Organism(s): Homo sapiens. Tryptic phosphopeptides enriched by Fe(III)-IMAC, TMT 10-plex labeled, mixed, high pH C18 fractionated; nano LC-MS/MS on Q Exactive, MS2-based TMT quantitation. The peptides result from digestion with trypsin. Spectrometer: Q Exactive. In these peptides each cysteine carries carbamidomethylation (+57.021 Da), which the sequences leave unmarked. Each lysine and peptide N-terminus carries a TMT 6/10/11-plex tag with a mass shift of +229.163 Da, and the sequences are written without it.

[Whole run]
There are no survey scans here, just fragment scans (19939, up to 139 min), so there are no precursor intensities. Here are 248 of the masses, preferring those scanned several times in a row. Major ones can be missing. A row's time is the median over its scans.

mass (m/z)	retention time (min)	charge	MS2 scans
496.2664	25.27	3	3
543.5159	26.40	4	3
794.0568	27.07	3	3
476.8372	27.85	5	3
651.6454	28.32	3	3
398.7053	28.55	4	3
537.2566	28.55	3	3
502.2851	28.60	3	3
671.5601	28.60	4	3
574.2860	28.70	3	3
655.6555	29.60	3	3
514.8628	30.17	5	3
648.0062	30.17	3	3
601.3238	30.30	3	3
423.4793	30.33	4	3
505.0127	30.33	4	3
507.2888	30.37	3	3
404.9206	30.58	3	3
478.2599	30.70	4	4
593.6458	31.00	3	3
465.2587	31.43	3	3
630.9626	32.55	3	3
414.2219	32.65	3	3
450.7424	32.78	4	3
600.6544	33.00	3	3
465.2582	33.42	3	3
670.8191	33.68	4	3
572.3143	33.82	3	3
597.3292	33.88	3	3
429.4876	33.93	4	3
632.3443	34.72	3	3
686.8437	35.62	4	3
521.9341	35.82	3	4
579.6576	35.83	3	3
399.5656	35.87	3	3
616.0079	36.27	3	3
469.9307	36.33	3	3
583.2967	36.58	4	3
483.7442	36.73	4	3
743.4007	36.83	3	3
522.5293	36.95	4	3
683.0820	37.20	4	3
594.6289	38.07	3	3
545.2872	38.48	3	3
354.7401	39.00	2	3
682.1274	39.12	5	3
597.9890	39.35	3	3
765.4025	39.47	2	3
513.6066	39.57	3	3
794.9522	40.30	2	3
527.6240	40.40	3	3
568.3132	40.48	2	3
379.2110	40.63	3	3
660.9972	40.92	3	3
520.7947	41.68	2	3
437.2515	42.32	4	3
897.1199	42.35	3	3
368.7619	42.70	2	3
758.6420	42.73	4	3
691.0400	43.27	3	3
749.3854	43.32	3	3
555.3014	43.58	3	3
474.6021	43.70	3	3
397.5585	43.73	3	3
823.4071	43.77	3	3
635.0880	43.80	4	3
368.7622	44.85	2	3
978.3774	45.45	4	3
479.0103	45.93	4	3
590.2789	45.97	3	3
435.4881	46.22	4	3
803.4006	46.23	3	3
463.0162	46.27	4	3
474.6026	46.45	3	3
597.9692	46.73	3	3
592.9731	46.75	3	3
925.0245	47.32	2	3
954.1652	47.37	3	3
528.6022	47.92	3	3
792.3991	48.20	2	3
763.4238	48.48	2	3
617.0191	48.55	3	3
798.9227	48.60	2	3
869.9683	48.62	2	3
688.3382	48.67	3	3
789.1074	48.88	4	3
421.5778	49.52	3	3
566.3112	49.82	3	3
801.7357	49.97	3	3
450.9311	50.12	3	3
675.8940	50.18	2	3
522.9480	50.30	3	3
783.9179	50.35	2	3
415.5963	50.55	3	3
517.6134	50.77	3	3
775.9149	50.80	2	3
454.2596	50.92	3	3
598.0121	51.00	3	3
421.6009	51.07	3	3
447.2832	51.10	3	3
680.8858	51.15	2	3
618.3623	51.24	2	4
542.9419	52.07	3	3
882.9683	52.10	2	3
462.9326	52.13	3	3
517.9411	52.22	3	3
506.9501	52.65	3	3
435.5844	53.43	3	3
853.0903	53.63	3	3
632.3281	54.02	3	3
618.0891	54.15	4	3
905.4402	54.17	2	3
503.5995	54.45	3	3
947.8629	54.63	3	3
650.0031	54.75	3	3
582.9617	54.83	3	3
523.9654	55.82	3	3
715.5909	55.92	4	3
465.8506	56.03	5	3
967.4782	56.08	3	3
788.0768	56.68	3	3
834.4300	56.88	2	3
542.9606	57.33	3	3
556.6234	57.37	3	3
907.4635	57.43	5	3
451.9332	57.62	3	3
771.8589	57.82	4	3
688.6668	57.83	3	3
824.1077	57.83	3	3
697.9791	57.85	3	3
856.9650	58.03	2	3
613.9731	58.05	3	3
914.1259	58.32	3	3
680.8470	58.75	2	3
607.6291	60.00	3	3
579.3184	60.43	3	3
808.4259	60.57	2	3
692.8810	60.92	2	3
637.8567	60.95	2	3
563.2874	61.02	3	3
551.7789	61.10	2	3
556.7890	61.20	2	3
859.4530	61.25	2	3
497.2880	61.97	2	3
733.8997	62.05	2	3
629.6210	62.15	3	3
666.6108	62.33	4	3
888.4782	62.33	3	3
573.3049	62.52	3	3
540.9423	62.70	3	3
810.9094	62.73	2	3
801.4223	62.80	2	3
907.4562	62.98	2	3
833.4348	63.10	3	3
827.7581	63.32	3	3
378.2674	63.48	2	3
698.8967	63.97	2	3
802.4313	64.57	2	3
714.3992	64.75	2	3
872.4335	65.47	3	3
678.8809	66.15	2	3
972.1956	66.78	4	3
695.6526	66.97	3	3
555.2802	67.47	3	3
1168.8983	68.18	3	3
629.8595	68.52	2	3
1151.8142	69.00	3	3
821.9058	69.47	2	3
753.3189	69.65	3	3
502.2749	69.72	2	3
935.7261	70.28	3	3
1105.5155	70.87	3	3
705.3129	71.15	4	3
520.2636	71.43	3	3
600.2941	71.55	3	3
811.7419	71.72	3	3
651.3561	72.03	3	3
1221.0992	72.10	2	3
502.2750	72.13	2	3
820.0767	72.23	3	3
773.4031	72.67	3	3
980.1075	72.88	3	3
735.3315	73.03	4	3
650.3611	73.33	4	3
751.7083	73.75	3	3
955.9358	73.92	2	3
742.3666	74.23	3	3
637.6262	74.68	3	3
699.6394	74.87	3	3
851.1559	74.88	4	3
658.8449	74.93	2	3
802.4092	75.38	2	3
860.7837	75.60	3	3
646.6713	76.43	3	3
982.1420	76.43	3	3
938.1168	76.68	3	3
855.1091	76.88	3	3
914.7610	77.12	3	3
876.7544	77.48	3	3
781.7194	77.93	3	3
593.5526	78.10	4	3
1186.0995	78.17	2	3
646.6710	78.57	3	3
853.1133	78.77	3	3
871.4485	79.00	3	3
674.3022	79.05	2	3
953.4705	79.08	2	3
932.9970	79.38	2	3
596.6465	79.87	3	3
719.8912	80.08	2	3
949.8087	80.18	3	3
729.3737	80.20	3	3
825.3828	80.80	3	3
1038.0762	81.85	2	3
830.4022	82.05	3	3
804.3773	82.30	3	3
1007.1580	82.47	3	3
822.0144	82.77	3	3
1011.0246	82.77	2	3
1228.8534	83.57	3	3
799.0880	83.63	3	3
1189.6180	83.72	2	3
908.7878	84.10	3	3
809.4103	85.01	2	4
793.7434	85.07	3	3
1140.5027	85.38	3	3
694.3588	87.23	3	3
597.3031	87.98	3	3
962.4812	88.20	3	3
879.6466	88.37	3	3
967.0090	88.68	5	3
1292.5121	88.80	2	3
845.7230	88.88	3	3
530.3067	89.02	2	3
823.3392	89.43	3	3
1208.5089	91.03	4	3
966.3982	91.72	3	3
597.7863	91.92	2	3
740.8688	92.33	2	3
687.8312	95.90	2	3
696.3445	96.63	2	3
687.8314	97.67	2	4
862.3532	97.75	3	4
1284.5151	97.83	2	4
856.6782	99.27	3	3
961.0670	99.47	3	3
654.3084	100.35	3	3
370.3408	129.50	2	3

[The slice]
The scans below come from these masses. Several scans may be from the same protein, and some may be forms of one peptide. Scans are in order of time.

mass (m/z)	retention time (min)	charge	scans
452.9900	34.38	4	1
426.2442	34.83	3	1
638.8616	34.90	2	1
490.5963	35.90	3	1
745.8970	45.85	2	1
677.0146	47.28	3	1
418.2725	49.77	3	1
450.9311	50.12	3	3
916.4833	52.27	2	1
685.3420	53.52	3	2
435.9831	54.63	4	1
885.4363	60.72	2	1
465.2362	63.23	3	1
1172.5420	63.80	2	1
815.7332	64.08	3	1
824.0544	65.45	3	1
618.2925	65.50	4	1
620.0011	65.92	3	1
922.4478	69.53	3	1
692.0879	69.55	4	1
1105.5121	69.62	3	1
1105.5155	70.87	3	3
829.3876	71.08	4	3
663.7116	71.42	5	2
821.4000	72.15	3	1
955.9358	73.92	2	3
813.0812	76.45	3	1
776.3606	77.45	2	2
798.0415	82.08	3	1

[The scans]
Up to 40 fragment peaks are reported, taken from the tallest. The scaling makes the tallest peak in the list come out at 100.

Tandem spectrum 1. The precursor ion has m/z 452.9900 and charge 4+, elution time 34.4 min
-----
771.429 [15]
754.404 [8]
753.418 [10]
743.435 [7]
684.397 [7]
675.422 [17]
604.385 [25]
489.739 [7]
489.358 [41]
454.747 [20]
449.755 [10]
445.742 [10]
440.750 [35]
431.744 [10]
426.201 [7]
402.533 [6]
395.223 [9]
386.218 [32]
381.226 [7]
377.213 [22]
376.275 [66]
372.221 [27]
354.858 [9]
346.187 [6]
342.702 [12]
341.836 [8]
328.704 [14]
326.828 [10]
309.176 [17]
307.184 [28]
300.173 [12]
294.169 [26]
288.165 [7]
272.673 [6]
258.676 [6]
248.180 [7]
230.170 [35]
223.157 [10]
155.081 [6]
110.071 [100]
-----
Shortlist: {"RSAS[Phospho]ASHQADIK": 0.90, "RS[Phospho]ASASHQADIK": 0.05}
The doubt is over which residue is modified.
Fragment annotation under the best match: 110.071 = Imm-H; 376.275 = y1; 489.358 = y2; 230.170 = tag ion; 386.218 = b6-H3PO4++; 307.184 = b4-H3PO4++; 604.385 = y3; 454.747 = b7-H3PO4++; 675.422 = y4; 771.429 = b6-H3PO4; 342.702 = b5-H3PO4++; 426.201 = b6-H2O++; 684.397 = b5-H3PO4; 272.673 = b3++

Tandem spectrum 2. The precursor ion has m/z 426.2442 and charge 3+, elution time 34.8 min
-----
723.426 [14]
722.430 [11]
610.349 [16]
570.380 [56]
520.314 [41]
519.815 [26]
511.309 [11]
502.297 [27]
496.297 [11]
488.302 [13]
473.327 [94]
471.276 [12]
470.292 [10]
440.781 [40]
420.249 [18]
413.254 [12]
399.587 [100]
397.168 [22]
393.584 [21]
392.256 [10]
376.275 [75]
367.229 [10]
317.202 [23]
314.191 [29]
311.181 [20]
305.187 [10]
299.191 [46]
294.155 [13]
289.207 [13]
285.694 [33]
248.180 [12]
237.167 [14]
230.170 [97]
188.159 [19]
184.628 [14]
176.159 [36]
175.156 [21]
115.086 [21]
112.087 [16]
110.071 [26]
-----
Shortlist: {"S[Phospho]PGRPPK": 0.99}
Fragment annotation: 230.170 = tag ion; 473.327 = y2; 376.275 = y1; 570.380 = y3; 440.781 = y6++; 285.694 = y3++; 397.168 = b1; 393.584 = precursor-H3PO4+++; 311.181 = int(PGR); 112.087 = Imm-R-NH3; 237.167 = y2++; 305.187 = b4-H3PO4++; 392.256 = y5++

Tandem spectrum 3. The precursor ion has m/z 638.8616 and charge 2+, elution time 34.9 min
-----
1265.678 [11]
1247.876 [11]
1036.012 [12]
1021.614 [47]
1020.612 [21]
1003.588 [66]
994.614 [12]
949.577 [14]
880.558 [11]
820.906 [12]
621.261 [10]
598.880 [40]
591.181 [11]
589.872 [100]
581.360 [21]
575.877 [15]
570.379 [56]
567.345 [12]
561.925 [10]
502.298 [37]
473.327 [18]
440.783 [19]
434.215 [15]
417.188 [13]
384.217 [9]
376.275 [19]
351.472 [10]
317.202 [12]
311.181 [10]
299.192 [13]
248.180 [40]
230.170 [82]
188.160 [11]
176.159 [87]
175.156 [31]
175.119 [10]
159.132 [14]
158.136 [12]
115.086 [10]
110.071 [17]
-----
Same neutral mass as scan 2, in a different charge state and at about the same time. Shared peaks include that scan's y1, y2, y3 and y6++.
Shortlist: {"S[Phospho]PGRPPK": 0.95}
Fragment annotation: 589.872 = precursor-H3PO4++; 230.170 = tag ion; 570.379 = y3; 376.275 = y1; 440.783 = y6++; 473.327 = y2; 880.558 = y6; 311.181 = int(PGR)

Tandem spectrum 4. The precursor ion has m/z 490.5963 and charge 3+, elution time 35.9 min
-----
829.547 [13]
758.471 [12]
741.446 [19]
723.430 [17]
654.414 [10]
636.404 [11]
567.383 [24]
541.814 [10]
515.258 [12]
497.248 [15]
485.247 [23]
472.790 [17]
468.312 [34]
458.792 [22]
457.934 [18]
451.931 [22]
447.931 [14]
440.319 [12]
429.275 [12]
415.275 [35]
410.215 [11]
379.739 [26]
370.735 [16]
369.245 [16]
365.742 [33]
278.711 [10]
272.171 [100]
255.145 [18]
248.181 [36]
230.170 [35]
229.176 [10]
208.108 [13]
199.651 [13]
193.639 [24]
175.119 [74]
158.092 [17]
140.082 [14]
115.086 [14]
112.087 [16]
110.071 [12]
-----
Shortlist: {"RVVSSVSSS[Phospho]PR": 0.90, "RVVSSVSS[Phospho]SPR": 0.05}
The doubt is over which residue is modified.
Fragment annotation under the best match: 272.171 = y2; 175.119 = y1; 230.170 = tag ion; 468.312 = b2-NH3; 379.739 = b5++; 567.383 = b3-NH3; 193.639 = b1++; 741.446 = b5-NH3; 457.934 = precursor-H3PO4+++; 255.145 = y2-NH3; 158.092 = y1-NH3; 472.790 = b7++; 112.087 = Imm-R-NH3; 370.735 = b5-H2O++; 515.258 = y5-H3PO4; 758.471 = b5; 429.275 = b6++; 654.414 = b4-NH3

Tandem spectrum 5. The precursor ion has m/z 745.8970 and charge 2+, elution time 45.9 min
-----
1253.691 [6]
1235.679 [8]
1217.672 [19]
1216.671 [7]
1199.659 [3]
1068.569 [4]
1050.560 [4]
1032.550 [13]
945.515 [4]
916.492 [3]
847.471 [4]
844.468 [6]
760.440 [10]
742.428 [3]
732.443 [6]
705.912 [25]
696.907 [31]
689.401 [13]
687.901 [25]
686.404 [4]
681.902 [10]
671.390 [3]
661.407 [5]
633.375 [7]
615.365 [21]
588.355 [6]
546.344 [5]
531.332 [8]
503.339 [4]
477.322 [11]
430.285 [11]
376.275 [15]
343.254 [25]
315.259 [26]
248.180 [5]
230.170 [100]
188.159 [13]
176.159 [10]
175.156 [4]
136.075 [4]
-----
Shortlist: {"ISTGTASS[Phospho]TK": 0.95}
Fragment annotation: 230.170 = tag ion; 696.907 = precursor-H3PO4++; 315.259 = a1; 343.254 = b1; 376.275 = y1; 689.401 = b5; 430.285 = b2; 477.322 = y2; 760.440 = b6; 531.332 = b3; 633.375 = y4-H3PO4; 588.355 = b4; 732.443 = a6; 546.344 = y3-H3PO4; 661.407 = a5; 847.471 = b7; 503.339 = a3; 1050.560 = y9-H3PO4; 742.428 = b6-H2O; 916.492 = b8-H3PO4; 671.390 = b5-H2O

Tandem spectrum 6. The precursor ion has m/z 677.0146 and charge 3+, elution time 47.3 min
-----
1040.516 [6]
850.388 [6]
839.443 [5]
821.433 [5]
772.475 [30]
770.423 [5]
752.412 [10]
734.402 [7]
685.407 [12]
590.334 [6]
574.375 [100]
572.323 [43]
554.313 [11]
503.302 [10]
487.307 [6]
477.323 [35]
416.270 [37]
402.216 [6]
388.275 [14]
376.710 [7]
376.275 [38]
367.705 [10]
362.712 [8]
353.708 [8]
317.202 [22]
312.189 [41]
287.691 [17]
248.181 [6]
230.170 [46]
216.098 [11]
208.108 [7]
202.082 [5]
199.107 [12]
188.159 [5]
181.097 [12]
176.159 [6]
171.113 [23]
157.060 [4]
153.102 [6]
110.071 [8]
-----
Shortlist: {"SVSS[Phospho]PTSSNTPTPTK": 0.75, "SVSSPT[Phospho]SSNTPTPTK": 0.20}
The doubt is over which residue is modified.
Fragment annotation under the best match: 574.375 = y3; 230.170 = tag ion; 572.323 = b4-H3PO4; 376.275 = y1; 416.270 = b2; 477.323 = y2; 772.475 = y5; 171.113 = int(PT-CO); 317.202 = b1; 287.691 = y3++; 388.275 = a2; 199.107 = int(PT); 181.097 = int(PT-H2O); 216.098 = int(NT); 503.302 = b3; 850.388 = b6-H2O; 202.082 = int(SN); 770.423 = b6-H3PO4

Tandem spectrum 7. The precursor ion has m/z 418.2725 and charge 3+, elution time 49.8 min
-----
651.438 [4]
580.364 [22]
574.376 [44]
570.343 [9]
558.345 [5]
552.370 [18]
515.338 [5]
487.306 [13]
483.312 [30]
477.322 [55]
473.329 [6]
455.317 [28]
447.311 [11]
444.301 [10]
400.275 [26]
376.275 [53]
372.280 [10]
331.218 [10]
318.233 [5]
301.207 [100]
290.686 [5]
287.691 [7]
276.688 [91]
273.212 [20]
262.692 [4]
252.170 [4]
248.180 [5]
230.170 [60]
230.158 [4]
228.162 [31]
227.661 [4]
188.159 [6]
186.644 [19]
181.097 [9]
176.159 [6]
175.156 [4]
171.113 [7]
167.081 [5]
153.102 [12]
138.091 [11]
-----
Shortlist: {"AVT[Dehydrated]PVPTK": 0.90}
Fragment annotation: 301.207 = b1; 230.170 = tag ion; 477.322 = y2; 376.275 = y1; 574.376 = y3; 483.312 = b3; 455.317 = a3; 400.275 = b2; 580.364 = b4; 273.212 = a1; 552.370 = a4; 153.102 = int(T[Dehydrated]P-CO); 372.280 = a2; 181.097 = int(T[Dehydrated]P); 287.691 = y3++; 230.158 = y2-H2O++

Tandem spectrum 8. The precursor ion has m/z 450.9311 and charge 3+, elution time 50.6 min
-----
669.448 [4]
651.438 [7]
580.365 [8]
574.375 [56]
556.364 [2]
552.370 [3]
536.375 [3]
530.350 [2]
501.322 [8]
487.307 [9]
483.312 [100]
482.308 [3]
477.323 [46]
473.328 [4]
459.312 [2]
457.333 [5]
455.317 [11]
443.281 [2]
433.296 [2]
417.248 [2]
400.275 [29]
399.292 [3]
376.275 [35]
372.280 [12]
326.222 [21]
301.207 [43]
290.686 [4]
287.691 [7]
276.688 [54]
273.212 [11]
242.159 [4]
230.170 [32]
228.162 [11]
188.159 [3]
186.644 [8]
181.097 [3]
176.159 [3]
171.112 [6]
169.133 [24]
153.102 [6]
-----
Against scan 7, the neutral mass is about 97.98 Da heavier. Recurring here: that scan's b1, b2, y1, y2, y3 and y3++.
Shortlist: {"AVT[Phospho]PVPTK": 0.99}
Fragment annotation: 483.312 = b3-H3PO4; 574.375 = y3; 477.323 = y2; 301.207 = b1; 376.275 = y1; 230.170 = tag ion; 400.275 = b2; 372.280 = a2; 273.212 = a1; 580.365 = b4-H3PO4; 287.691 = y3++; 459.312 = y2-H2O; 556.364 = y3-H2O

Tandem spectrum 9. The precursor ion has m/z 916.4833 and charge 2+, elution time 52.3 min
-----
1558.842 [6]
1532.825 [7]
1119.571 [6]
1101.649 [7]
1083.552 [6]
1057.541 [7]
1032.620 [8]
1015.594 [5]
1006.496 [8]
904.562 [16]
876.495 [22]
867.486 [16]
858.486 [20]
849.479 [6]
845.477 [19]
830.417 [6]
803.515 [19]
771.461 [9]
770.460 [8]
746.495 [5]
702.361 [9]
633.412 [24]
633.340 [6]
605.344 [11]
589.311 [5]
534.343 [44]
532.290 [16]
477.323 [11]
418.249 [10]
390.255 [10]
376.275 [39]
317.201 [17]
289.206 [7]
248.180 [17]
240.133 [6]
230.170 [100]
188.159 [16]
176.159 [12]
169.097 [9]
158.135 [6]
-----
Shortlist: {"STNTS[Phospho]QTGLVGTK": 0.99}
Fragment annotation: 230.170 = tag ion; 534.343 = y3; 376.275 = y1; 633.412 = y4; 803.515 = y6; 317.201 = b1; 532.290 = b3; 904.562 = y7; 867.486 = precursor-H3PO4++; 605.344 = a4; 477.323 = y2; 390.255 = a2; 418.249 = b2; 702.361 = b5-H3PO4; 1032.620 = y8; 1101.649 = y9-H3PO4; 289.206 = a1; 830.417 = b6-H3PO4; 633.340 = b4; 1015.594 = y8-NH3; 746.495 = y5

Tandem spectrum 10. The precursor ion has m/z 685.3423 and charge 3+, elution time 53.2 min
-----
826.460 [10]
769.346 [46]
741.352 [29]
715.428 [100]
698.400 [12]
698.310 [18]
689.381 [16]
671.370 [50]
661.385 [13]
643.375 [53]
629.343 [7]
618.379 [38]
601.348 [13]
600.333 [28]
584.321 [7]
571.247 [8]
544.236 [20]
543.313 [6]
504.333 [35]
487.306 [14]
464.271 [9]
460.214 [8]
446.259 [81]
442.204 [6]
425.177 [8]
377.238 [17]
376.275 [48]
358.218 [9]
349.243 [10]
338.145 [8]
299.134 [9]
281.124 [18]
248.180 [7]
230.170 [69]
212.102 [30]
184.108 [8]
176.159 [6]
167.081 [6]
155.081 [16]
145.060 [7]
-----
Shortlist: {"FS[Phospho]PGAPGGSGSQPNQK": 0.99}
Fragment annotation: 715.428 = y4; 446.259 = b2-H3PO4; 230.170 = tag ion; 671.370 = b5-H3PO4; 376.275 = y1; 769.346 = b5; 618.379 = y3; 504.333 = y2; 212.102 = int(PN); 741.352 = a5; 600.333 = b4-H3PO4; 544.236 = b2; 698.310 = b4; 377.238 = b1; 155.081 = int(PG); 487.306 = y2-NH3; 601.348 = y3-NH3; 698.400 = y4-NH3; 349.243 = a1; 826.460 = y5-NH3; 299.134 = int(PGGS); 358.218 = y4++; 184.108 = int(PN-CO); 145.060 = int(GS); 543.313 = b3-H3PO4

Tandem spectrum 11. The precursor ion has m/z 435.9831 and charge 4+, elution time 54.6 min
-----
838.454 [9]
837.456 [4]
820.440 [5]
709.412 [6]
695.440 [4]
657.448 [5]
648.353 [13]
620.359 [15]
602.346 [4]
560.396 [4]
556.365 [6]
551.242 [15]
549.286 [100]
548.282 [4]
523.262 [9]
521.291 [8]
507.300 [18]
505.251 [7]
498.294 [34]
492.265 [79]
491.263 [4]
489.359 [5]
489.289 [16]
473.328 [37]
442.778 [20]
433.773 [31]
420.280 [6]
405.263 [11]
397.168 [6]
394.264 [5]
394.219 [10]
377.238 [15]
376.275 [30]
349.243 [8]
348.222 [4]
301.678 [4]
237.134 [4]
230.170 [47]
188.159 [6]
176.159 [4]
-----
Shortlist: {"FDGVEGPRT[Phospho]PK": 0.99}
Fragment annotation: 549.286 = b3; 492.265 = b2; 230.170 = tag ion; 473.328 = y2; 498.294 = y7-H3PO4++; 433.773 = y6-H3PO4++; 376.275 = y1; 620.359 = a4; 377.238 = b1; 648.353 = b4; 405.263 = y5-H3PO4++; 349.243 = a1; 521.291 = a3; 556.365 = y3-H3PO4

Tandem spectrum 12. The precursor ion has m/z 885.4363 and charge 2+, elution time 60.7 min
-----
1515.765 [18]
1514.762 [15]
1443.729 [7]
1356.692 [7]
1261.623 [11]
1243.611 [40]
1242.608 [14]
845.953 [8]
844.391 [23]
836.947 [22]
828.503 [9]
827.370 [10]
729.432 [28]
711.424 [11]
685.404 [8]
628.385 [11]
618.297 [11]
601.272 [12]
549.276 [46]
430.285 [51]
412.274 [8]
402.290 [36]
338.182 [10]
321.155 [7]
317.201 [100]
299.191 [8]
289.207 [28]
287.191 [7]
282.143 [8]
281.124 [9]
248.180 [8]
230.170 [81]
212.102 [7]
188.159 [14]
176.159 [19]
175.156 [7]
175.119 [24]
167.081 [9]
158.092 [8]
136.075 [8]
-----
Shortlist: {"SLPTTVPES[Phospho]PNYR": 0.99}
Fragment annotation: 317.201 = b1; 230.170 = tag ion; 430.285 = b2; 549.276 = y4; 402.290 = a2; 289.207 = a1; 729.432 = b5; 175.119 = y1; 844.391 = y7-H3PO4; 1242.608 = y11-H3PO4; 618.297 = y5-H3PO4; 628.385 = b4; 711.424 = b5-H2O; 338.182 = y2; 828.503 = b6; 412.274 = b2-H2O; 158.092 = y1-NH3; 136.075 = Imm-Y; 212.102 = int(PN); 321.155 = y2-NH3

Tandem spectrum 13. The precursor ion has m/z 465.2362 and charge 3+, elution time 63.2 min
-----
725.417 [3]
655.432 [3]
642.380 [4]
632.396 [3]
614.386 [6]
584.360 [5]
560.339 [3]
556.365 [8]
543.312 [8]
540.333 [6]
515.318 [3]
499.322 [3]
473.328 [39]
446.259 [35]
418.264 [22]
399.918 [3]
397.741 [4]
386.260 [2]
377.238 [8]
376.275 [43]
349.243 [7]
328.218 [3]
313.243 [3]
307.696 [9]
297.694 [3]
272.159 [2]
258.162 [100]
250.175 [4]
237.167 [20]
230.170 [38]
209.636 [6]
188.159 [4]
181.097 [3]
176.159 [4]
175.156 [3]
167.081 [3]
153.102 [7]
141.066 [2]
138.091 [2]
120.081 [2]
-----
Shortlist: {"FS[Phospho]PVT[Phospho]PK": 0.99}
Fragment annotation: 376.275 = y1; 473.328 = y2; 230.170 = tag ion; 446.259 = b2-H3PO4; 237.167 = y2++; 377.238 = b1; 543.312 = b3-H3PO4; 556.365 = y3-H3PO4; 349.243 = a1; 642.380 = b4-H3PO4; 655.432 = y4-H3PO4; 328.218 = y4-H3PO4++; 120.081 = Imm-F

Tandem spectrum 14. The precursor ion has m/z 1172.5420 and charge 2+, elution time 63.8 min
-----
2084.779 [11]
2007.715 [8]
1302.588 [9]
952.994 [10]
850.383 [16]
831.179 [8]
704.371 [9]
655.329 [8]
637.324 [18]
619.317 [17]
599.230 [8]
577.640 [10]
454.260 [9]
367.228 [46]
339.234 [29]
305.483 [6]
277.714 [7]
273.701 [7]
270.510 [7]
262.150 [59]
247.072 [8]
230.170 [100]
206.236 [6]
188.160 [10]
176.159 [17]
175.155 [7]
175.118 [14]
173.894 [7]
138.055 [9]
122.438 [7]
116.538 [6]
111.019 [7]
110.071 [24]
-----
Shortlist: {"HSS[Phospho]NPPLESHVGWVMDSR": 0.65, "HSSNPPLES[Phospho]HVGWVMDSR": 0.25}
The doubt is over which residue is modified.
Fragment annotation under the best match: 230.170 = tag ion; 262.150 = y2; 367.228 = b1; 339.234 = a1; 110.071 = Imm-H; 637.324 = b4-H3PO4; 850.383 = y7; 175.118 = y1; 1302.588 = y11; 454.260 = b2; 247.072 = int(MD)

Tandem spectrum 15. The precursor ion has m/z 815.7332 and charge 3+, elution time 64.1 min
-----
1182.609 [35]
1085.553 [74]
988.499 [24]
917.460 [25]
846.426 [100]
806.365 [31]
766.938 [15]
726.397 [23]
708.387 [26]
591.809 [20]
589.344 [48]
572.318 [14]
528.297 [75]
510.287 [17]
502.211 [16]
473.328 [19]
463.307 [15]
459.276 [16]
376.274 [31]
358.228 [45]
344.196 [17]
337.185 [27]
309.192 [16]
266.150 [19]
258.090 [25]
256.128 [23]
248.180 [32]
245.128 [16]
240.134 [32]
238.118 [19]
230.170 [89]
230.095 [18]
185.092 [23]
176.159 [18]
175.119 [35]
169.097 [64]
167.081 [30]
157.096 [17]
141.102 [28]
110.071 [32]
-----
Shortlist: {"QTS[Phospho]PTPASPSPPAAPCPFVAR": 0.95}
Fragment annotation: 846.426 = y7; 230.170 = tag ion; 528.297 = b3-H3PO4; 1085.553 = y10; 169.097 = int(PA); 589.344 = y5; 358.228 = b1; 175.119 = y1; 1182.609 = y11; 240.134 = int(PAA); 806.365 = b5-H2O; 167.081 = int(SP-H2O); 141.102 = int(PA-CO); 337.185 = int(PPAA); 917.460 = y8; 258.090 = int(PC); 988.499 = y9; 185.092 = int(SP); 256.128 = int(PAS); 726.397 = b5-H3PO4; 591.809 = y11++; 266.150 = int(PPA); 238.118 = int(PAS-H2O); 230.095 = int(PC-CO); 157.096 = int(SP-CO); 344.196 = int(PFV); 245.128 = int(PF); 459.276 = b2; 502.211 = int(PCPF); 572.318 = y5-NH3

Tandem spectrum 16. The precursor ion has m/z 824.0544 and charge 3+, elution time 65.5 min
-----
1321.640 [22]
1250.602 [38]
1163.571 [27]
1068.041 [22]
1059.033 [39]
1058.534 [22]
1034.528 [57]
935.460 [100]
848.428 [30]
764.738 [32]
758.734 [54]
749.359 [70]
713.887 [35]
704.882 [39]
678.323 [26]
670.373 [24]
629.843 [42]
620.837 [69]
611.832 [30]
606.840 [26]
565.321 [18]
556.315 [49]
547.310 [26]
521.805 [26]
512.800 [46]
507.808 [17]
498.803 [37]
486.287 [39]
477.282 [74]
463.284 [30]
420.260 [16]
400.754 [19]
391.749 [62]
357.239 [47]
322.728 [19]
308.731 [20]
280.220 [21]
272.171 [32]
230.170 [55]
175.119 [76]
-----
Shortlist: {"KGS[Phospho]SGNAS[Phospho]EVSVACLTER": 0.80, "KGSS[Phospho]GNAS[Phospho]EVSVACLTER": 0.10, "KGS[Phospho]S[Phospho]GNASEVSVACLTER": 0.05}
The doubt is over which residue is modified.
Fragment annotation under the best match: 935.460 = y8; 175.119 = y1; 749.359 = y6; 1034.528 = y9; 230.170 = tag ion; 357.239 = b3-H3PO4++; 486.287 = b6-H3PO4++; 848.428 = y7; 1163.571 = y10; 678.323 = y5; 521.805 = b7-H3PO4++; 400.754 = b4-H3PO4++; 322.728 = b2++

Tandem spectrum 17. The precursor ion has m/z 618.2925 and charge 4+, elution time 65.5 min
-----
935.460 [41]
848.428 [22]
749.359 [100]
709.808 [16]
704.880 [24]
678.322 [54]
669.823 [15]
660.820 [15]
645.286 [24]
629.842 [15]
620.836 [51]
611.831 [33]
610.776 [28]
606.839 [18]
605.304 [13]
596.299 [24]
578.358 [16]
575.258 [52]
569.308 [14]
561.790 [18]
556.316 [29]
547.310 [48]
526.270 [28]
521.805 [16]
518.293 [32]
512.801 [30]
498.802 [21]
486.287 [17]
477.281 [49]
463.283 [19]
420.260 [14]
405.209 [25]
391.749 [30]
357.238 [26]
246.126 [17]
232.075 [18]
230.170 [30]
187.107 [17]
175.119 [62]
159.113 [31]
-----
Shortlist: {"KGS[Phospho]S[Phospho]GNASEVSVACLTER": 0.98}
Fragment annotation: 749.359 = y6; 175.119 = y1; 678.322 = y5; 575.258 = b6++; 935.460 = y8; 518.293 = y4; 159.113 = int(VS-CO); 230.170 = tag ion; 526.270 = b6-H3PO4++; 610.776 = b7++; 357.238 = b3-H3PO4++; 405.209 = y3; 645.286 = b8-H2O++; 848.428 = y7; 232.075 = int(AC); 561.790 = b7-H3PO4++; 187.107 = int(VS); 709.808 = b9-H2O++; 669.823 = b9-H3PO4++; 605.304 = b8-H3PO4++

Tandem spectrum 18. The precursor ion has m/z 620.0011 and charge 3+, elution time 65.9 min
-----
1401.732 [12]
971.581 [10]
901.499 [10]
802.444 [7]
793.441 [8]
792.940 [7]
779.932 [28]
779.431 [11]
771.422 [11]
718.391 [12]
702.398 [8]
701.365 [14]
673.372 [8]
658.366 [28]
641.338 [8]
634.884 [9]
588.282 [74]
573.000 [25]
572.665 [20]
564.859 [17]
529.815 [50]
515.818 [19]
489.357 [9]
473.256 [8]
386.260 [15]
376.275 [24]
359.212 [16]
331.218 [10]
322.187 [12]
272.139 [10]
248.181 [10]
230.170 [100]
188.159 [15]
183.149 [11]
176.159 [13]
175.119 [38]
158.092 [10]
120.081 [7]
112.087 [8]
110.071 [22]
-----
Shortlist: {"ENDIKPLTS[Phospho]FR": 0.70, "ENDIKPLT[Phospho]SFR": 0.30}
The doubt is over which residue is modified.
Fragment annotation under the best match: 230.170 = tag ion; 588.282 = b3; 529.815 = b5++; 175.119 = y1; 359.212 = b1; 701.365 = b4; 322.187 = y2; 158.092 = y1-NH3; 331.218 = a1; 634.884 = b7++; 702.398 = y6-H3PO4; 673.372 = a4; 112.087 = Imm-R-NH3; 473.256 = b2; 120.081 = Imm-F

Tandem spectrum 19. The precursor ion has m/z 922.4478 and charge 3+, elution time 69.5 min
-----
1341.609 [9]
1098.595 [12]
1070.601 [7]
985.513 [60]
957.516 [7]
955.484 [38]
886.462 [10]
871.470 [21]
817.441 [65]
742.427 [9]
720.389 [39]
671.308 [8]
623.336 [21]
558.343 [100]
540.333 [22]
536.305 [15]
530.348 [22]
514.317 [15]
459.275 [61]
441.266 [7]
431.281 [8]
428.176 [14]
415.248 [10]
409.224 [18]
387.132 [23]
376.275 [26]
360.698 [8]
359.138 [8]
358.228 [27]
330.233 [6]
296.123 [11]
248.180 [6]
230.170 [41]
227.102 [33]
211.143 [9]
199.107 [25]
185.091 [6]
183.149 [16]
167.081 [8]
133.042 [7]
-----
Shortlist: {"QTVPSENIPLPECSS[Phospho]PPSCK": 0.90, "QTVPSENIPLPECS[Phospho]SPPSCK": 0.05}
The doubt is over which residue is modified.
Fragment annotation under the best match: 558.343 = b3; 817.441 = y5; 459.275 = b2; 985.513 = b7; 230.170 = tag ion; 720.389 = y4; 227.102 = int(PE); 358.228 = b1; 376.275 = y1; 199.107 = int(PE-CO); 387.132 = int(PEC); 540.333 = b3-H2O; 530.348 = a3; 871.470 = b6; 623.336 = y3; 409.224 = y5++; 183.149 = int(IP-CO); 536.305 = y2; 428.176 = int(PSEN); 1098.595 = b8; 886.462 = y6-H3PO4; 742.427 = b5; 211.143 = int(IP); 431.281 = a2; 167.081 = int(PS-H2O); 360.698 = y4++; 441.266 = b2-H2O; 957.516 = a7; 1070.601 = a8; 133.042 = Imm-C(cam); 330.233 = a1; 185.091 = int(PS)

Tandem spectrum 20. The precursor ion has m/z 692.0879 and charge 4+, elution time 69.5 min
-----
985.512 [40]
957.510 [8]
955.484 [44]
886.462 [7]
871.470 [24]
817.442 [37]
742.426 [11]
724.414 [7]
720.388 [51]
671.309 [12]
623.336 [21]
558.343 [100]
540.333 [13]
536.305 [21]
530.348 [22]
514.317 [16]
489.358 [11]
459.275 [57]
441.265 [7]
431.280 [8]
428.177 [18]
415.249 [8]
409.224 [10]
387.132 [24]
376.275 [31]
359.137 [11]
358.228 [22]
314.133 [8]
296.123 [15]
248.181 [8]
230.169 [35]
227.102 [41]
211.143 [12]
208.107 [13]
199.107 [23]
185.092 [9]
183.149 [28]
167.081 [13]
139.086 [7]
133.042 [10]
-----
The same neutral mass as scan 19, in a different charge state and at about the same time. Shared peaks include that scan's b6, b7, y1, y2, y3, y4, y5 and y5++.
Shortlist: {"QTVPSENIPLPECSS[Phospho]PPSCK": 0.90, "QTVPSENIPLPECS[Phospho]SPPSCK": 0.05}
The doubt is over which residue is modified.
Fragment annotation under the best match: 558.343 = b3; 459.275 = b2; 720.388 = y4; 227.102 = int(PE); 985.512 = b7; 817.442 = y5; 230.169 = tag ion; 376.275 = y1; 183.149 = int(IP-CO); 387.132 = int(PEC); 871.470 = b6; 199.107 = int(PE-CO); 358.228 = b1; 530.348 = a3; 623.336 = y3; 536.305 = y2; 428.177 = int(PSEN); 296.123 = int(PSE-H2O); 540.333 = b3-H2O; 167.081 = int(PS-H2O); 211.143 = int(IP); 742.426 = b5; 409.224 = y5++; 133.042 = Imm-C(cam); 185.092 = int(PS); 314.133 = int(PSE); 431.280 = a2; 886.462 = y6-H3PO4; 441.265 = b2-H2O; 724.414 = b5-H2O

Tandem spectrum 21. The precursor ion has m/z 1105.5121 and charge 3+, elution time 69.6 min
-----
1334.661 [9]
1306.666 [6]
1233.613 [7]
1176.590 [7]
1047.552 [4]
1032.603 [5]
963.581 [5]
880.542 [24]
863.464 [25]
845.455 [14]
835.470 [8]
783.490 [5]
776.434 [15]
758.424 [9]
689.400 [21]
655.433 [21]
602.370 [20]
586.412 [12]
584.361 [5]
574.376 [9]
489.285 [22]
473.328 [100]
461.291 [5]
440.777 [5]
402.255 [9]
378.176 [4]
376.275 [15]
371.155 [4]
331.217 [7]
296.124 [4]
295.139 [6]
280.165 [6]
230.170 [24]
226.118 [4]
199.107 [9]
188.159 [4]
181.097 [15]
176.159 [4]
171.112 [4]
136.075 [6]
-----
Shortlist: {"TASISSSPSEGTPTVGSYGCT[Phospho]PQS[Phospho]LPK": 0.50, "TASISSSPSEGTPTVGS[Phospho]YGCTPQS[Phospho]LPK": 0.20, "TASISSSPSEGTPTVGSY[Phospho]GCTPQS[Phospho]LPK": 0.15, "TASISSSPSEGTPT[Phospho]VGSYGCTPQS[Phospho]LPK": 0.15}
The doubt is over which residue is modified.
Fragment annotation under the best match: 473.328 = y2; 863.464 = b7; 230.170 = tag ion; 880.542 = y6-H3PO4; 489.285 = b3; 689.400 = b5; 655.433 = y4-H3PO4; 602.370 = b4; 376.275 = y1; 181.097 = int(TP-H2O); 776.434 = b6; 845.455 = b7-H2O; 586.412 = y3; 1334.661 = b12; 574.376 = a4; 758.424 = b6-H2O; 402.255 = b2; 199.107 = int(TP); 835.470 = a7; 1176.590 = b10; 331.217 = b1; 1233.613 = b11; 136.075 = Imm-Y; 1306.666 = a12; 461.291 = a3; 783.490 = y5-H3PO4; 440.777 = y6-H3PO4++; 584.361 = b4-H2O; 226.118 = int(PQ); 1047.552 = b9; 371.155 = int(PSEG); 171.112 = int(TP-CO)

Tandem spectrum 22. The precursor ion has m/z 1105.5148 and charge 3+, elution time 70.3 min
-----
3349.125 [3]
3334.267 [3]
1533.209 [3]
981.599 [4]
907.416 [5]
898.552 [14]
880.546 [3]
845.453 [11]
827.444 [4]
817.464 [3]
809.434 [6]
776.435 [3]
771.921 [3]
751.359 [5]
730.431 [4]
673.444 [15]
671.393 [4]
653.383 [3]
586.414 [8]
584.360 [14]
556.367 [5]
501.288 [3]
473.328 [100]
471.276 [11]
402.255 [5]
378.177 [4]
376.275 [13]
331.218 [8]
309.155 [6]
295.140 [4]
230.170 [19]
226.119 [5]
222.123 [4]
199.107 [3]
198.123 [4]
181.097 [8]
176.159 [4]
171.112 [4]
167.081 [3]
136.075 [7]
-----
Shortlist: {"TAS[Phospho]ISSSPSEGTPTVGSYGCT[Phospho]PQSLPK": 0.40, "TASISSS[Phospho]PSEGTPTVGSYGCT[Phospho]PQSLPK": 0.20, "TAS[Phospho]ISSSPSEGT[Phospho]PTVGSYGCTPQSLPK": 0.05}
The doubt is over which residue is modified.
Fragment annotation under the best match: 473.328 = y2; 230.170 = tag ion; 673.444 = y4; 584.360 = b4-H3PO4; 898.552 = y6; 376.275 = y1; 471.276 = b3-H3PO4; 845.453 = b7-H3PO4; 331.218 = b1; 586.414 = y3; 181.097 = int(TP-H2O); 136.075 = Imm-Y; 402.255 = b2; 226.119 = int(PQ); 751.359 = b5-H2O; 198.123 = int(PQ-CO); 671.393 = b5-H3PO4; 981.599 = y7-H3PO4; 171.112 = int(TP-CO); 199.107 = int(TP); 880.546 = y6-H2O

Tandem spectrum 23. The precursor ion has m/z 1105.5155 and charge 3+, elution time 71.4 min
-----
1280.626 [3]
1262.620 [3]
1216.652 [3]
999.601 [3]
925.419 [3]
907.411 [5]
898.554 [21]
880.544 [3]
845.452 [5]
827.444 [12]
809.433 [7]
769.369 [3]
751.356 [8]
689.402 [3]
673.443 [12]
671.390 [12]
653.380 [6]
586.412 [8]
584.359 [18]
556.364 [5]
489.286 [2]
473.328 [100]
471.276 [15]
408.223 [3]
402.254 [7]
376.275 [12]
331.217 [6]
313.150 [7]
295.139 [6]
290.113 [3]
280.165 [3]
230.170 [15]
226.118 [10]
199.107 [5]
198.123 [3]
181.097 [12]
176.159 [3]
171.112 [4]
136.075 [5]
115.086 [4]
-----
Shortlist: {"TAS[Phospho]ISSSPSEGT[Phospho]PTVGSYGCTPQSLPK": 0.35, "TAS[Phospho]ISSSPSEGTPTVGS[Phospho]YGCTPQSLPK": 0.10, "TAS[Phospho]ISSSPS[Phospho]EGTPTVGSYGCTPQSLPK": 0.10, "TAS[Phospho]ISSSPSEGTPT[Phospho]VGSYGCTPQSLPK": 0.05}
The doubt is over which residue is modified.
Fragment annotation under the best match: 473.328 = y2; 898.554 = y6; 584.359 = b4-H3PO4; 471.276 = b3-H3PO4; 230.170 = tag ion; 673.443 = y4; 671.390 = b5-H3PO4; 181.097 = int(PT-H2O); 376.275 = y1; 226.118 = int(PQ); 586.412 = y3; 751.356 = b5-H2O; 313.150 = int(PQS); 402.254 = b2; 295.139 = int(PQS-H2O); 331.217 = b1; 199.107 = int(PT); 136.075 = Imm-Y; 845.452 = b7-H3PO4; 171.112 = int(PT-CO); 880.544 = y6-H2O; 999.601 = y7; 925.419 = b7-H2O; 1216.652 = y9; 769.369 = b5; 198.123 = int(PQ-CO)

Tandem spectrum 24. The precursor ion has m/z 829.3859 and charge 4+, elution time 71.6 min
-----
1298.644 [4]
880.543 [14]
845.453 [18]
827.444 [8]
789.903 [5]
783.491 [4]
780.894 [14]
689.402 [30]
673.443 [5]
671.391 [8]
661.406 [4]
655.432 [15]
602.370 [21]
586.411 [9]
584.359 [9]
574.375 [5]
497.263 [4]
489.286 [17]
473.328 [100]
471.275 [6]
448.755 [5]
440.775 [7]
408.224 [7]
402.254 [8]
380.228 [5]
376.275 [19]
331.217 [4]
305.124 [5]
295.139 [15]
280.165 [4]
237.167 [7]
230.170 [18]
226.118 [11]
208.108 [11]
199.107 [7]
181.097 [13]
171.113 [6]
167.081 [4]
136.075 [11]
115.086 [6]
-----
Shortlist: {"TASISSS[Phospho]PSEGTPTVGSYGCTPQS[Phospho]LPK": 0.45, "TASISS[Phospho]SPSEGTPTVGSYGCTPQS[Phospho]LPK": 0.20, "TASISSSPSEGT[Phospho]PTVGSYGCTPQS[Phospho]LPK": 0.10, "TASISSSPSEGTPTVGSYGCT[Phospho]PQS[Phospho]LPK": 0.05}
The doubt is over which residue is modified.
Fragment annotation under the best match: 473.328 = y2; 689.402 = b5; 602.370 = b4; 376.275 = y1; 230.170 = tag ion; 845.453 = b7-H3PO4; 489.286 = b3; 655.432 = y4-H3PO4; 880.543 = y6-H3PO4; 181.097 = int(TP-H2O); 136.075 = Imm-Y; 226.118 = int(PQ); 584.359 = b4-H2O; 586.411 = y3; 402.254 = b2; 671.391 = b5-H2O; 440.775 = y6-H3PO4++; 237.167 = y2++; 199.107 = int(TP); 471.275 = b3-H2O; 171.113 = int(TP-CO); 574.375 = a4; 331.217 = b1; 661.406 = a5; 783.491 = y5-H3PO4

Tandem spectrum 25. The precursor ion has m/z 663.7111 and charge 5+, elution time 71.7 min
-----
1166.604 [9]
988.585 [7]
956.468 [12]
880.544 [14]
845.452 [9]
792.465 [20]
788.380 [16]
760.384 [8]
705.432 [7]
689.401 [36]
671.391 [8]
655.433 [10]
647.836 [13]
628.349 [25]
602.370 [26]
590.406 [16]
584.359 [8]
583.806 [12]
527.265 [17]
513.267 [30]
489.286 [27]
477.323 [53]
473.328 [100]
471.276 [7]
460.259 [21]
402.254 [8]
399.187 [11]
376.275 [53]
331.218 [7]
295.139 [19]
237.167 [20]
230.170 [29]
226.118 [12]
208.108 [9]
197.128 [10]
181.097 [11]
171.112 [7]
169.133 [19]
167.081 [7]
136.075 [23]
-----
Shortlist: {"TASISSS[Phospho]PSEGTPTVGSYGCTPQS[Phospho]LPK": 0.55, "TASISS[Phospho]SPSEGTPTVGSYGCTPQS[Phospho]LPK": 0.15, "TASISSSPSEGT[Phospho]PTVGSYGCTPQS[Phospho]LPK": 0.05}
The doubt is over which residue is modified.
Fragment annotation under the best match: 473.328 = y2; 376.275 = y1; 689.401 = b5; 230.170 = tag ion; 489.286 = b3; 602.370 = b4; 136.075 = Imm-Y; 237.167 = y2++; 880.544 = y6-H3PO4; 226.118 = int(PQ); 655.433 = y4-H3PO4; 845.452 = b7-H3PO4; 584.359 = b4-H2O; 671.391 = b5-H2O; 402.254 = b2; 471.276 = b3-H2O; 331.218 = b1

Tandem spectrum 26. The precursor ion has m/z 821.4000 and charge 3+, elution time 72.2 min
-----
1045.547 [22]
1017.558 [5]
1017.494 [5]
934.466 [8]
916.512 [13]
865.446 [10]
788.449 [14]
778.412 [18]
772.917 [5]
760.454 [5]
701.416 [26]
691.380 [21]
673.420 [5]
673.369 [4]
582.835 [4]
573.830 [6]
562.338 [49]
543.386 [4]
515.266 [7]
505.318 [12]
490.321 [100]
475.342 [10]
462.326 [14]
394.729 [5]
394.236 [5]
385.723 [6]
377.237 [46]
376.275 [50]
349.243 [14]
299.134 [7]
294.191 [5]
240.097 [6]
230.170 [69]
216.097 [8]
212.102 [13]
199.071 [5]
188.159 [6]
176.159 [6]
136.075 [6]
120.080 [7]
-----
Shortlist: {"FLPNSQELGNTS[Phospho]SSEGEK": 0.75, "FLPNSQELGNT[Phospho]SSSEGEK": 0.15}
The doubt is over which residue is modified.
Fragment annotation under the best match: 490.321 = b2; 230.170 = tag ion; 376.275 = y1; 562.338 = y3; 377.237 = b1; 701.416 = b4; 1045.547 = b7; 691.380 = y4; 778.412 = y5; 462.326 = a2; 788.449 = b5; 349.243 = a1; 212.102 = int(PN); 916.512 = b6; 505.318 = y2; 865.446 = y6; 216.097 = int(SQ); 934.466 = y7-H3PO4; 120.080 = Imm-F; 299.134 = int(PNS); 1017.558 = a7; 760.454 = a5; 673.420 = a4; 673.369 = y4-H2O

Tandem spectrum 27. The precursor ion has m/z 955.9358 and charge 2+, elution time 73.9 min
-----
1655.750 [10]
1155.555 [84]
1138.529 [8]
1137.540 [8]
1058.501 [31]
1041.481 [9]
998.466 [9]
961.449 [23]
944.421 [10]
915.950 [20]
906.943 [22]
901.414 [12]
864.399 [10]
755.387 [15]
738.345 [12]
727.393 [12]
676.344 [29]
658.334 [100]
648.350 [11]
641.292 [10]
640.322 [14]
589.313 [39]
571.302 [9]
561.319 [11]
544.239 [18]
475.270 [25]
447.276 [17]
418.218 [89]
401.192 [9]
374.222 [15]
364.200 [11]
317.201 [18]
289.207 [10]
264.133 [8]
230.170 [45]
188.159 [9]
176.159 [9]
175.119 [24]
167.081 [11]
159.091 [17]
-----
Shortlist: {"SGTNS[Phospho]PPPPFSDWGR": 0.99}
Fragment annotation: 658.334 = b5-H3PO4; 418.218 = y3; 1155.555 = y10; 230.170 = tag ion; 589.313 = b4; 1058.501 = y9; 475.270 = b3; 175.119 = y1; 961.449 = y8; 906.943 = precursor-H3PO4++; 544.239 = int(PPFSD); 317.201 = b1; 447.276 = a3; 159.091 = Imm-W; 755.387 = b6-H3PO4; 374.222 = b2; 561.319 = a4; 641.292 = int(PPPFSD); 864.399 = y7; 944.421 = y8-NH3; 289.207 = a1; 1041.481 = y9-NH3; 571.302 = b4-H2O; 401.192 = y3-NH3; 1137.540 = y10-H2O; 1138.529 = y10-NH3

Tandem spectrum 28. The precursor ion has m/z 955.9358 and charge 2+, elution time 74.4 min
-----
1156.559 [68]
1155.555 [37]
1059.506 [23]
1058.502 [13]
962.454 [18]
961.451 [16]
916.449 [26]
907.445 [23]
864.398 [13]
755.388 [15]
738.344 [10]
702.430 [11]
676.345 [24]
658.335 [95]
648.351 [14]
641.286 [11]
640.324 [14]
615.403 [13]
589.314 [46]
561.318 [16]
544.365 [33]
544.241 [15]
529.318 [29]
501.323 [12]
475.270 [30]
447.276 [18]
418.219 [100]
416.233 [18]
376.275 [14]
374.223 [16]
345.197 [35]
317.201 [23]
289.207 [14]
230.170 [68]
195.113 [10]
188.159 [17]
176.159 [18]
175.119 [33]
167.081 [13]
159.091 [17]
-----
Same precursor as scan 27. Shared peaks include scan 27's b3, b4, y1, y3, y7, y8, y9 and y10.
Shortlist: {"SGTNS[Phospho]PPPPFSDWGR": 0.99}
Fragment annotation: 418.219 = y3; 658.335 = b5-H3PO4; 230.170 = tag ion; 589.314 = b4; 1155.555 = y10; 175.119 = y1; 475.270 = b3; 317.201 = b1; 962.454 = y8 isotope; 447.276 = a3; 159.091 = Imm-W; 961.451 = y8; 374.223 = b2; 561.318 = a4; 544.241 = int(PPFSD); 755.388 = b6-H3PO4; 289.207 = a1; 864.398 = y7; 1058.502 = y9; 195.113 = int(PP)

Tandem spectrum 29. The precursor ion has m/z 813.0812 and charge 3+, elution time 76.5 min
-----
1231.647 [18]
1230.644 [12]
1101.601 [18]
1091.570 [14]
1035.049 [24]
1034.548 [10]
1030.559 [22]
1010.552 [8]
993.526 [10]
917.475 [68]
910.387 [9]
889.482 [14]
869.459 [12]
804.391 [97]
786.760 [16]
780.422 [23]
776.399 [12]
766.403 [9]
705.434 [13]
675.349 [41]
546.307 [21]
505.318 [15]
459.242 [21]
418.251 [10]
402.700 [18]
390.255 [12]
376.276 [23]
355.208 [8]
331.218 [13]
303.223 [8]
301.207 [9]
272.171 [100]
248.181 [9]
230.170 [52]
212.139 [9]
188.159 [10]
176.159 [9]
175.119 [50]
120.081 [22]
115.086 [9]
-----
Shortlist: {"TSQEELLAEVVQGQSRT[Phospho]PR": 0.95}
Fragment annotation: 272.171 = y2; 804.391 = b5; 917.475 = b6; 230.170 = tag ion; 175.119 = y1; 675.349 = b4; 1035.049 = b17-H3PO4++ isotope; 780.422 = precursor-H3PO4+++; 1030.559 = b7; 546.307 = b3; 1231.647 = b9 isotope; 1101.601 = b8; 889.482 = a6; 331.218 = b1; 390.255 = a2; 1230.644 = b9; 776.399 = a5; 1034.548 = b17-H3PO4++; 418.251 = b2; 303.223 = a1; 355.208 = y3-H3PO4; 1010.552 = y9-H3PO4

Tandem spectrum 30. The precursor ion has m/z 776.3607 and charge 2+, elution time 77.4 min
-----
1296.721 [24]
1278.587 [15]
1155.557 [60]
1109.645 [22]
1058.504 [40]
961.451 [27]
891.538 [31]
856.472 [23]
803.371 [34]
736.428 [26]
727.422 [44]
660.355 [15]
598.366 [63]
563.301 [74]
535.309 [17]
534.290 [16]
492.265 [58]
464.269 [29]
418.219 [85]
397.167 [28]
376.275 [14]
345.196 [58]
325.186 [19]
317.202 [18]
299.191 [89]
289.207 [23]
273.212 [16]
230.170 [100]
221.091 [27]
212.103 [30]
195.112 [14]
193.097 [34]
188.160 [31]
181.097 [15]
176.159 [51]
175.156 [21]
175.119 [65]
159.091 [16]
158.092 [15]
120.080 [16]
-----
Relative to scan 27, the neutral mass is about 359.15 Da lighter. Recurring here: that scan's y1, y3, y8, y9 and y10.
Shortlist: {"S[Phospho]PPPPFSDWGR": 0.99}
Fragment annotation: 230.170 = tag ion; 418.219 = y3; 175.119 = y1; 1155.557 = y10; 1058.504 = y9; 397.167 = b1; 961.451 = y8; 159.091 = Imm-W; 120.080 = Imm-F; 158.092 = y1-NH3

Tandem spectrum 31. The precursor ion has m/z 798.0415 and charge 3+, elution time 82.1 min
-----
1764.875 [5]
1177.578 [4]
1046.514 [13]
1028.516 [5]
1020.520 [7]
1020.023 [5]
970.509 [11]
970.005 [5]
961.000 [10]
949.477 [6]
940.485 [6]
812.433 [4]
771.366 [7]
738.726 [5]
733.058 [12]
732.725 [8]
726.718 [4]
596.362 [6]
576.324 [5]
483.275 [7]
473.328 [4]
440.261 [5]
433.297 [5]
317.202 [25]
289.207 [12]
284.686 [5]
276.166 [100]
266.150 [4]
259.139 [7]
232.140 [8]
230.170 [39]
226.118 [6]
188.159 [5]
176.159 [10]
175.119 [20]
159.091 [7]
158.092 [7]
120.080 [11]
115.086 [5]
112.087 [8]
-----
Shortlist: {"SPS[Phospho]LESLS[Phospho]RPPSLGFGDTR": 0.65, "SPSLES[Phospho]LS[Phospho]RPPSLGFGDTR": 0.15}
The doubt is over which residue is modified.
Fragment annotation under the best match: 276.166 = y2; 230.170 = tag ion; 317.202 = b1; 175.119 = y1; 289.207 = a1; 120.080 = Imm-F; 112.087 = Imm-R-NH3; 158.092 = y1-NH3; 259.139 = y2-NH3; 483.275 = b3-H3PO4; 596.362 = b4-H3PO4; 949.477 = y9; 1028.516 = y10-H2O; 812.433 = b6-H3PO4

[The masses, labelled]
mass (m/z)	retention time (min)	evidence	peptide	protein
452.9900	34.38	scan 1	RSAS[Phospho]ASHQADIK (site uncertain)	LBR
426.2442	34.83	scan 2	S[Phospho]PGRPPK	LBR
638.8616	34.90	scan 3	S[Phospho]PGRPPK	LBR
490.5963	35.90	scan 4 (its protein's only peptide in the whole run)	RVVSSVSSS[Phospho]PR (site uncertain)	KDM5A (rests on one peptide)
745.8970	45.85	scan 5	ISTGTASS[Phospho]TK	SPECC1L
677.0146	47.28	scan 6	SVSS[Phospho]PTSSNTPTPTK (site uncertain)	SPECC1
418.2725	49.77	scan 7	AVT[Dehydrated]PVPTK	LARP1
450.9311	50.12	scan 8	AVT[Phospho]PVPTK	LARP1
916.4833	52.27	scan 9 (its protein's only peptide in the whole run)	STNTS[Phospho]QTGLVGTK	SPAG5 (rests on one peptide)
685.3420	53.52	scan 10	FS[Phospho]PGAPGGSGSQPNQK	ZYX
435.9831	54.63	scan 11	FDGVEGPRT[Phospho]PK	LARP1
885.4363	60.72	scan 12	SLPTTVPES[Phospho]PNYR	LARP1
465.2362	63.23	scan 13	FS[Phospho]PVT[Phospho]PK	ZYX
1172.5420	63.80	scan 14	HSS[Phospho]NPPLESHVGWVMDSR (site uncertain)	LARP1
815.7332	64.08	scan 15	QTS[Phospho]PTPASPSPPAAPCPFVAR	TMEM131
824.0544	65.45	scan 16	KGS[Phospho]SGNAS[Phospho]EVSVACLTER (site uncertain)	SPECC1L
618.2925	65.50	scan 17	KGS[Phospho]S[Phospho]GNASEVSVACLTER	SPECC1L
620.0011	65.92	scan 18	ENDIKPLTS[Phospho]FR (site uncertain)	LBR
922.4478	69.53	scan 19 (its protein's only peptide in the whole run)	QTVPSENIPLPECSS[Phospho]PPSCK (site uncertain)	BARD1 (rests on one peptide)
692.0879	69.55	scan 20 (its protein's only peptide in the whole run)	QTVPSENIPLPECSS[Phospho]PPSCK (site uncertain)	BARD1 (rests on one peptide)
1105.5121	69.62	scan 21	TASISSSPSEGTPTVGSYGCT[Phospho]PQS[Phospho]LPK (site uncertain)	LARP1
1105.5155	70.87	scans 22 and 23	TAS[Phospho]ISSSPSEGTPTVGSYGCT[Phospho]PQSLPK (only a guess)	LARP1, if the peptide is right
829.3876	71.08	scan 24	TASISSS[Phospho]PSEGTPTVGSYGCTPQS[Phospho]LPK (only a guess)	LARP1, if the peptide is right
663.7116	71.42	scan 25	TASISSS[Phospho]PSEGTPTVGSYGCTPQS[Phospho]LPK (uncertain)	LARP1, if the peptide is right
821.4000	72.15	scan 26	FLPNSQELGNTS[Phospho]SSEGEK (site uncertain)	TMEM131
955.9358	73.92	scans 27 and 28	SGTNS[Phospho]PPPPFSDWGR	FBXO4
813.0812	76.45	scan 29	TSQEELLAEVVQGQSRT[Phospho]PR	ZC3H14
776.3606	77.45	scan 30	S[Phospho]PPPPFSDWGR	FBXO4
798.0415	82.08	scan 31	SPS[Phospho]LESLS[Phospho]RPPSLGFGDTR (uncertain)	SPECC1, if the peptide is right

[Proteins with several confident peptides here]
- Scans 1, 2, 3 and 18: 3 peptides of Delta(14)-sterol reductase LBR (LBR, Q14739). These scans cover residues 51-61, 86-92 and 96-107 of its 615 residues.
- Scans 5, 16 and 17: 2 peptides of Cytospin-A (SPECC1L, Q69YQ0). These scans cover residues 100-109 and 382-399 of its 1117 residues.
- Scans 7, 8, 11, 12, 14 and 21: 5 peptides of La-related protein 1 (LARP1, Q6PKG0). These scans cover residues 368-378, 524-531, 766-778, 822-839 and 845-871 of its 1096 residues. Scans 22, 23, 24 and 25 may belong here too.
- Scans 10 and 13: 2 peptides of Zyxin (ZYX, Q15942). These scans cover residues 266-272 and 280-295 of its 572 residues.
- Scans 15 and 26: 2 peptides of Transmembrane protein 131 (TMEM131, Q92545). These scans cover residues 1540-1557 and 1597-1617 of its 1883 residues.
- Scans 27, 28 and 30: 2 peptides of F-box only protein 4 (FBXO4, Q9UKT5). These scans cover residues 8-22 of its 387 residues.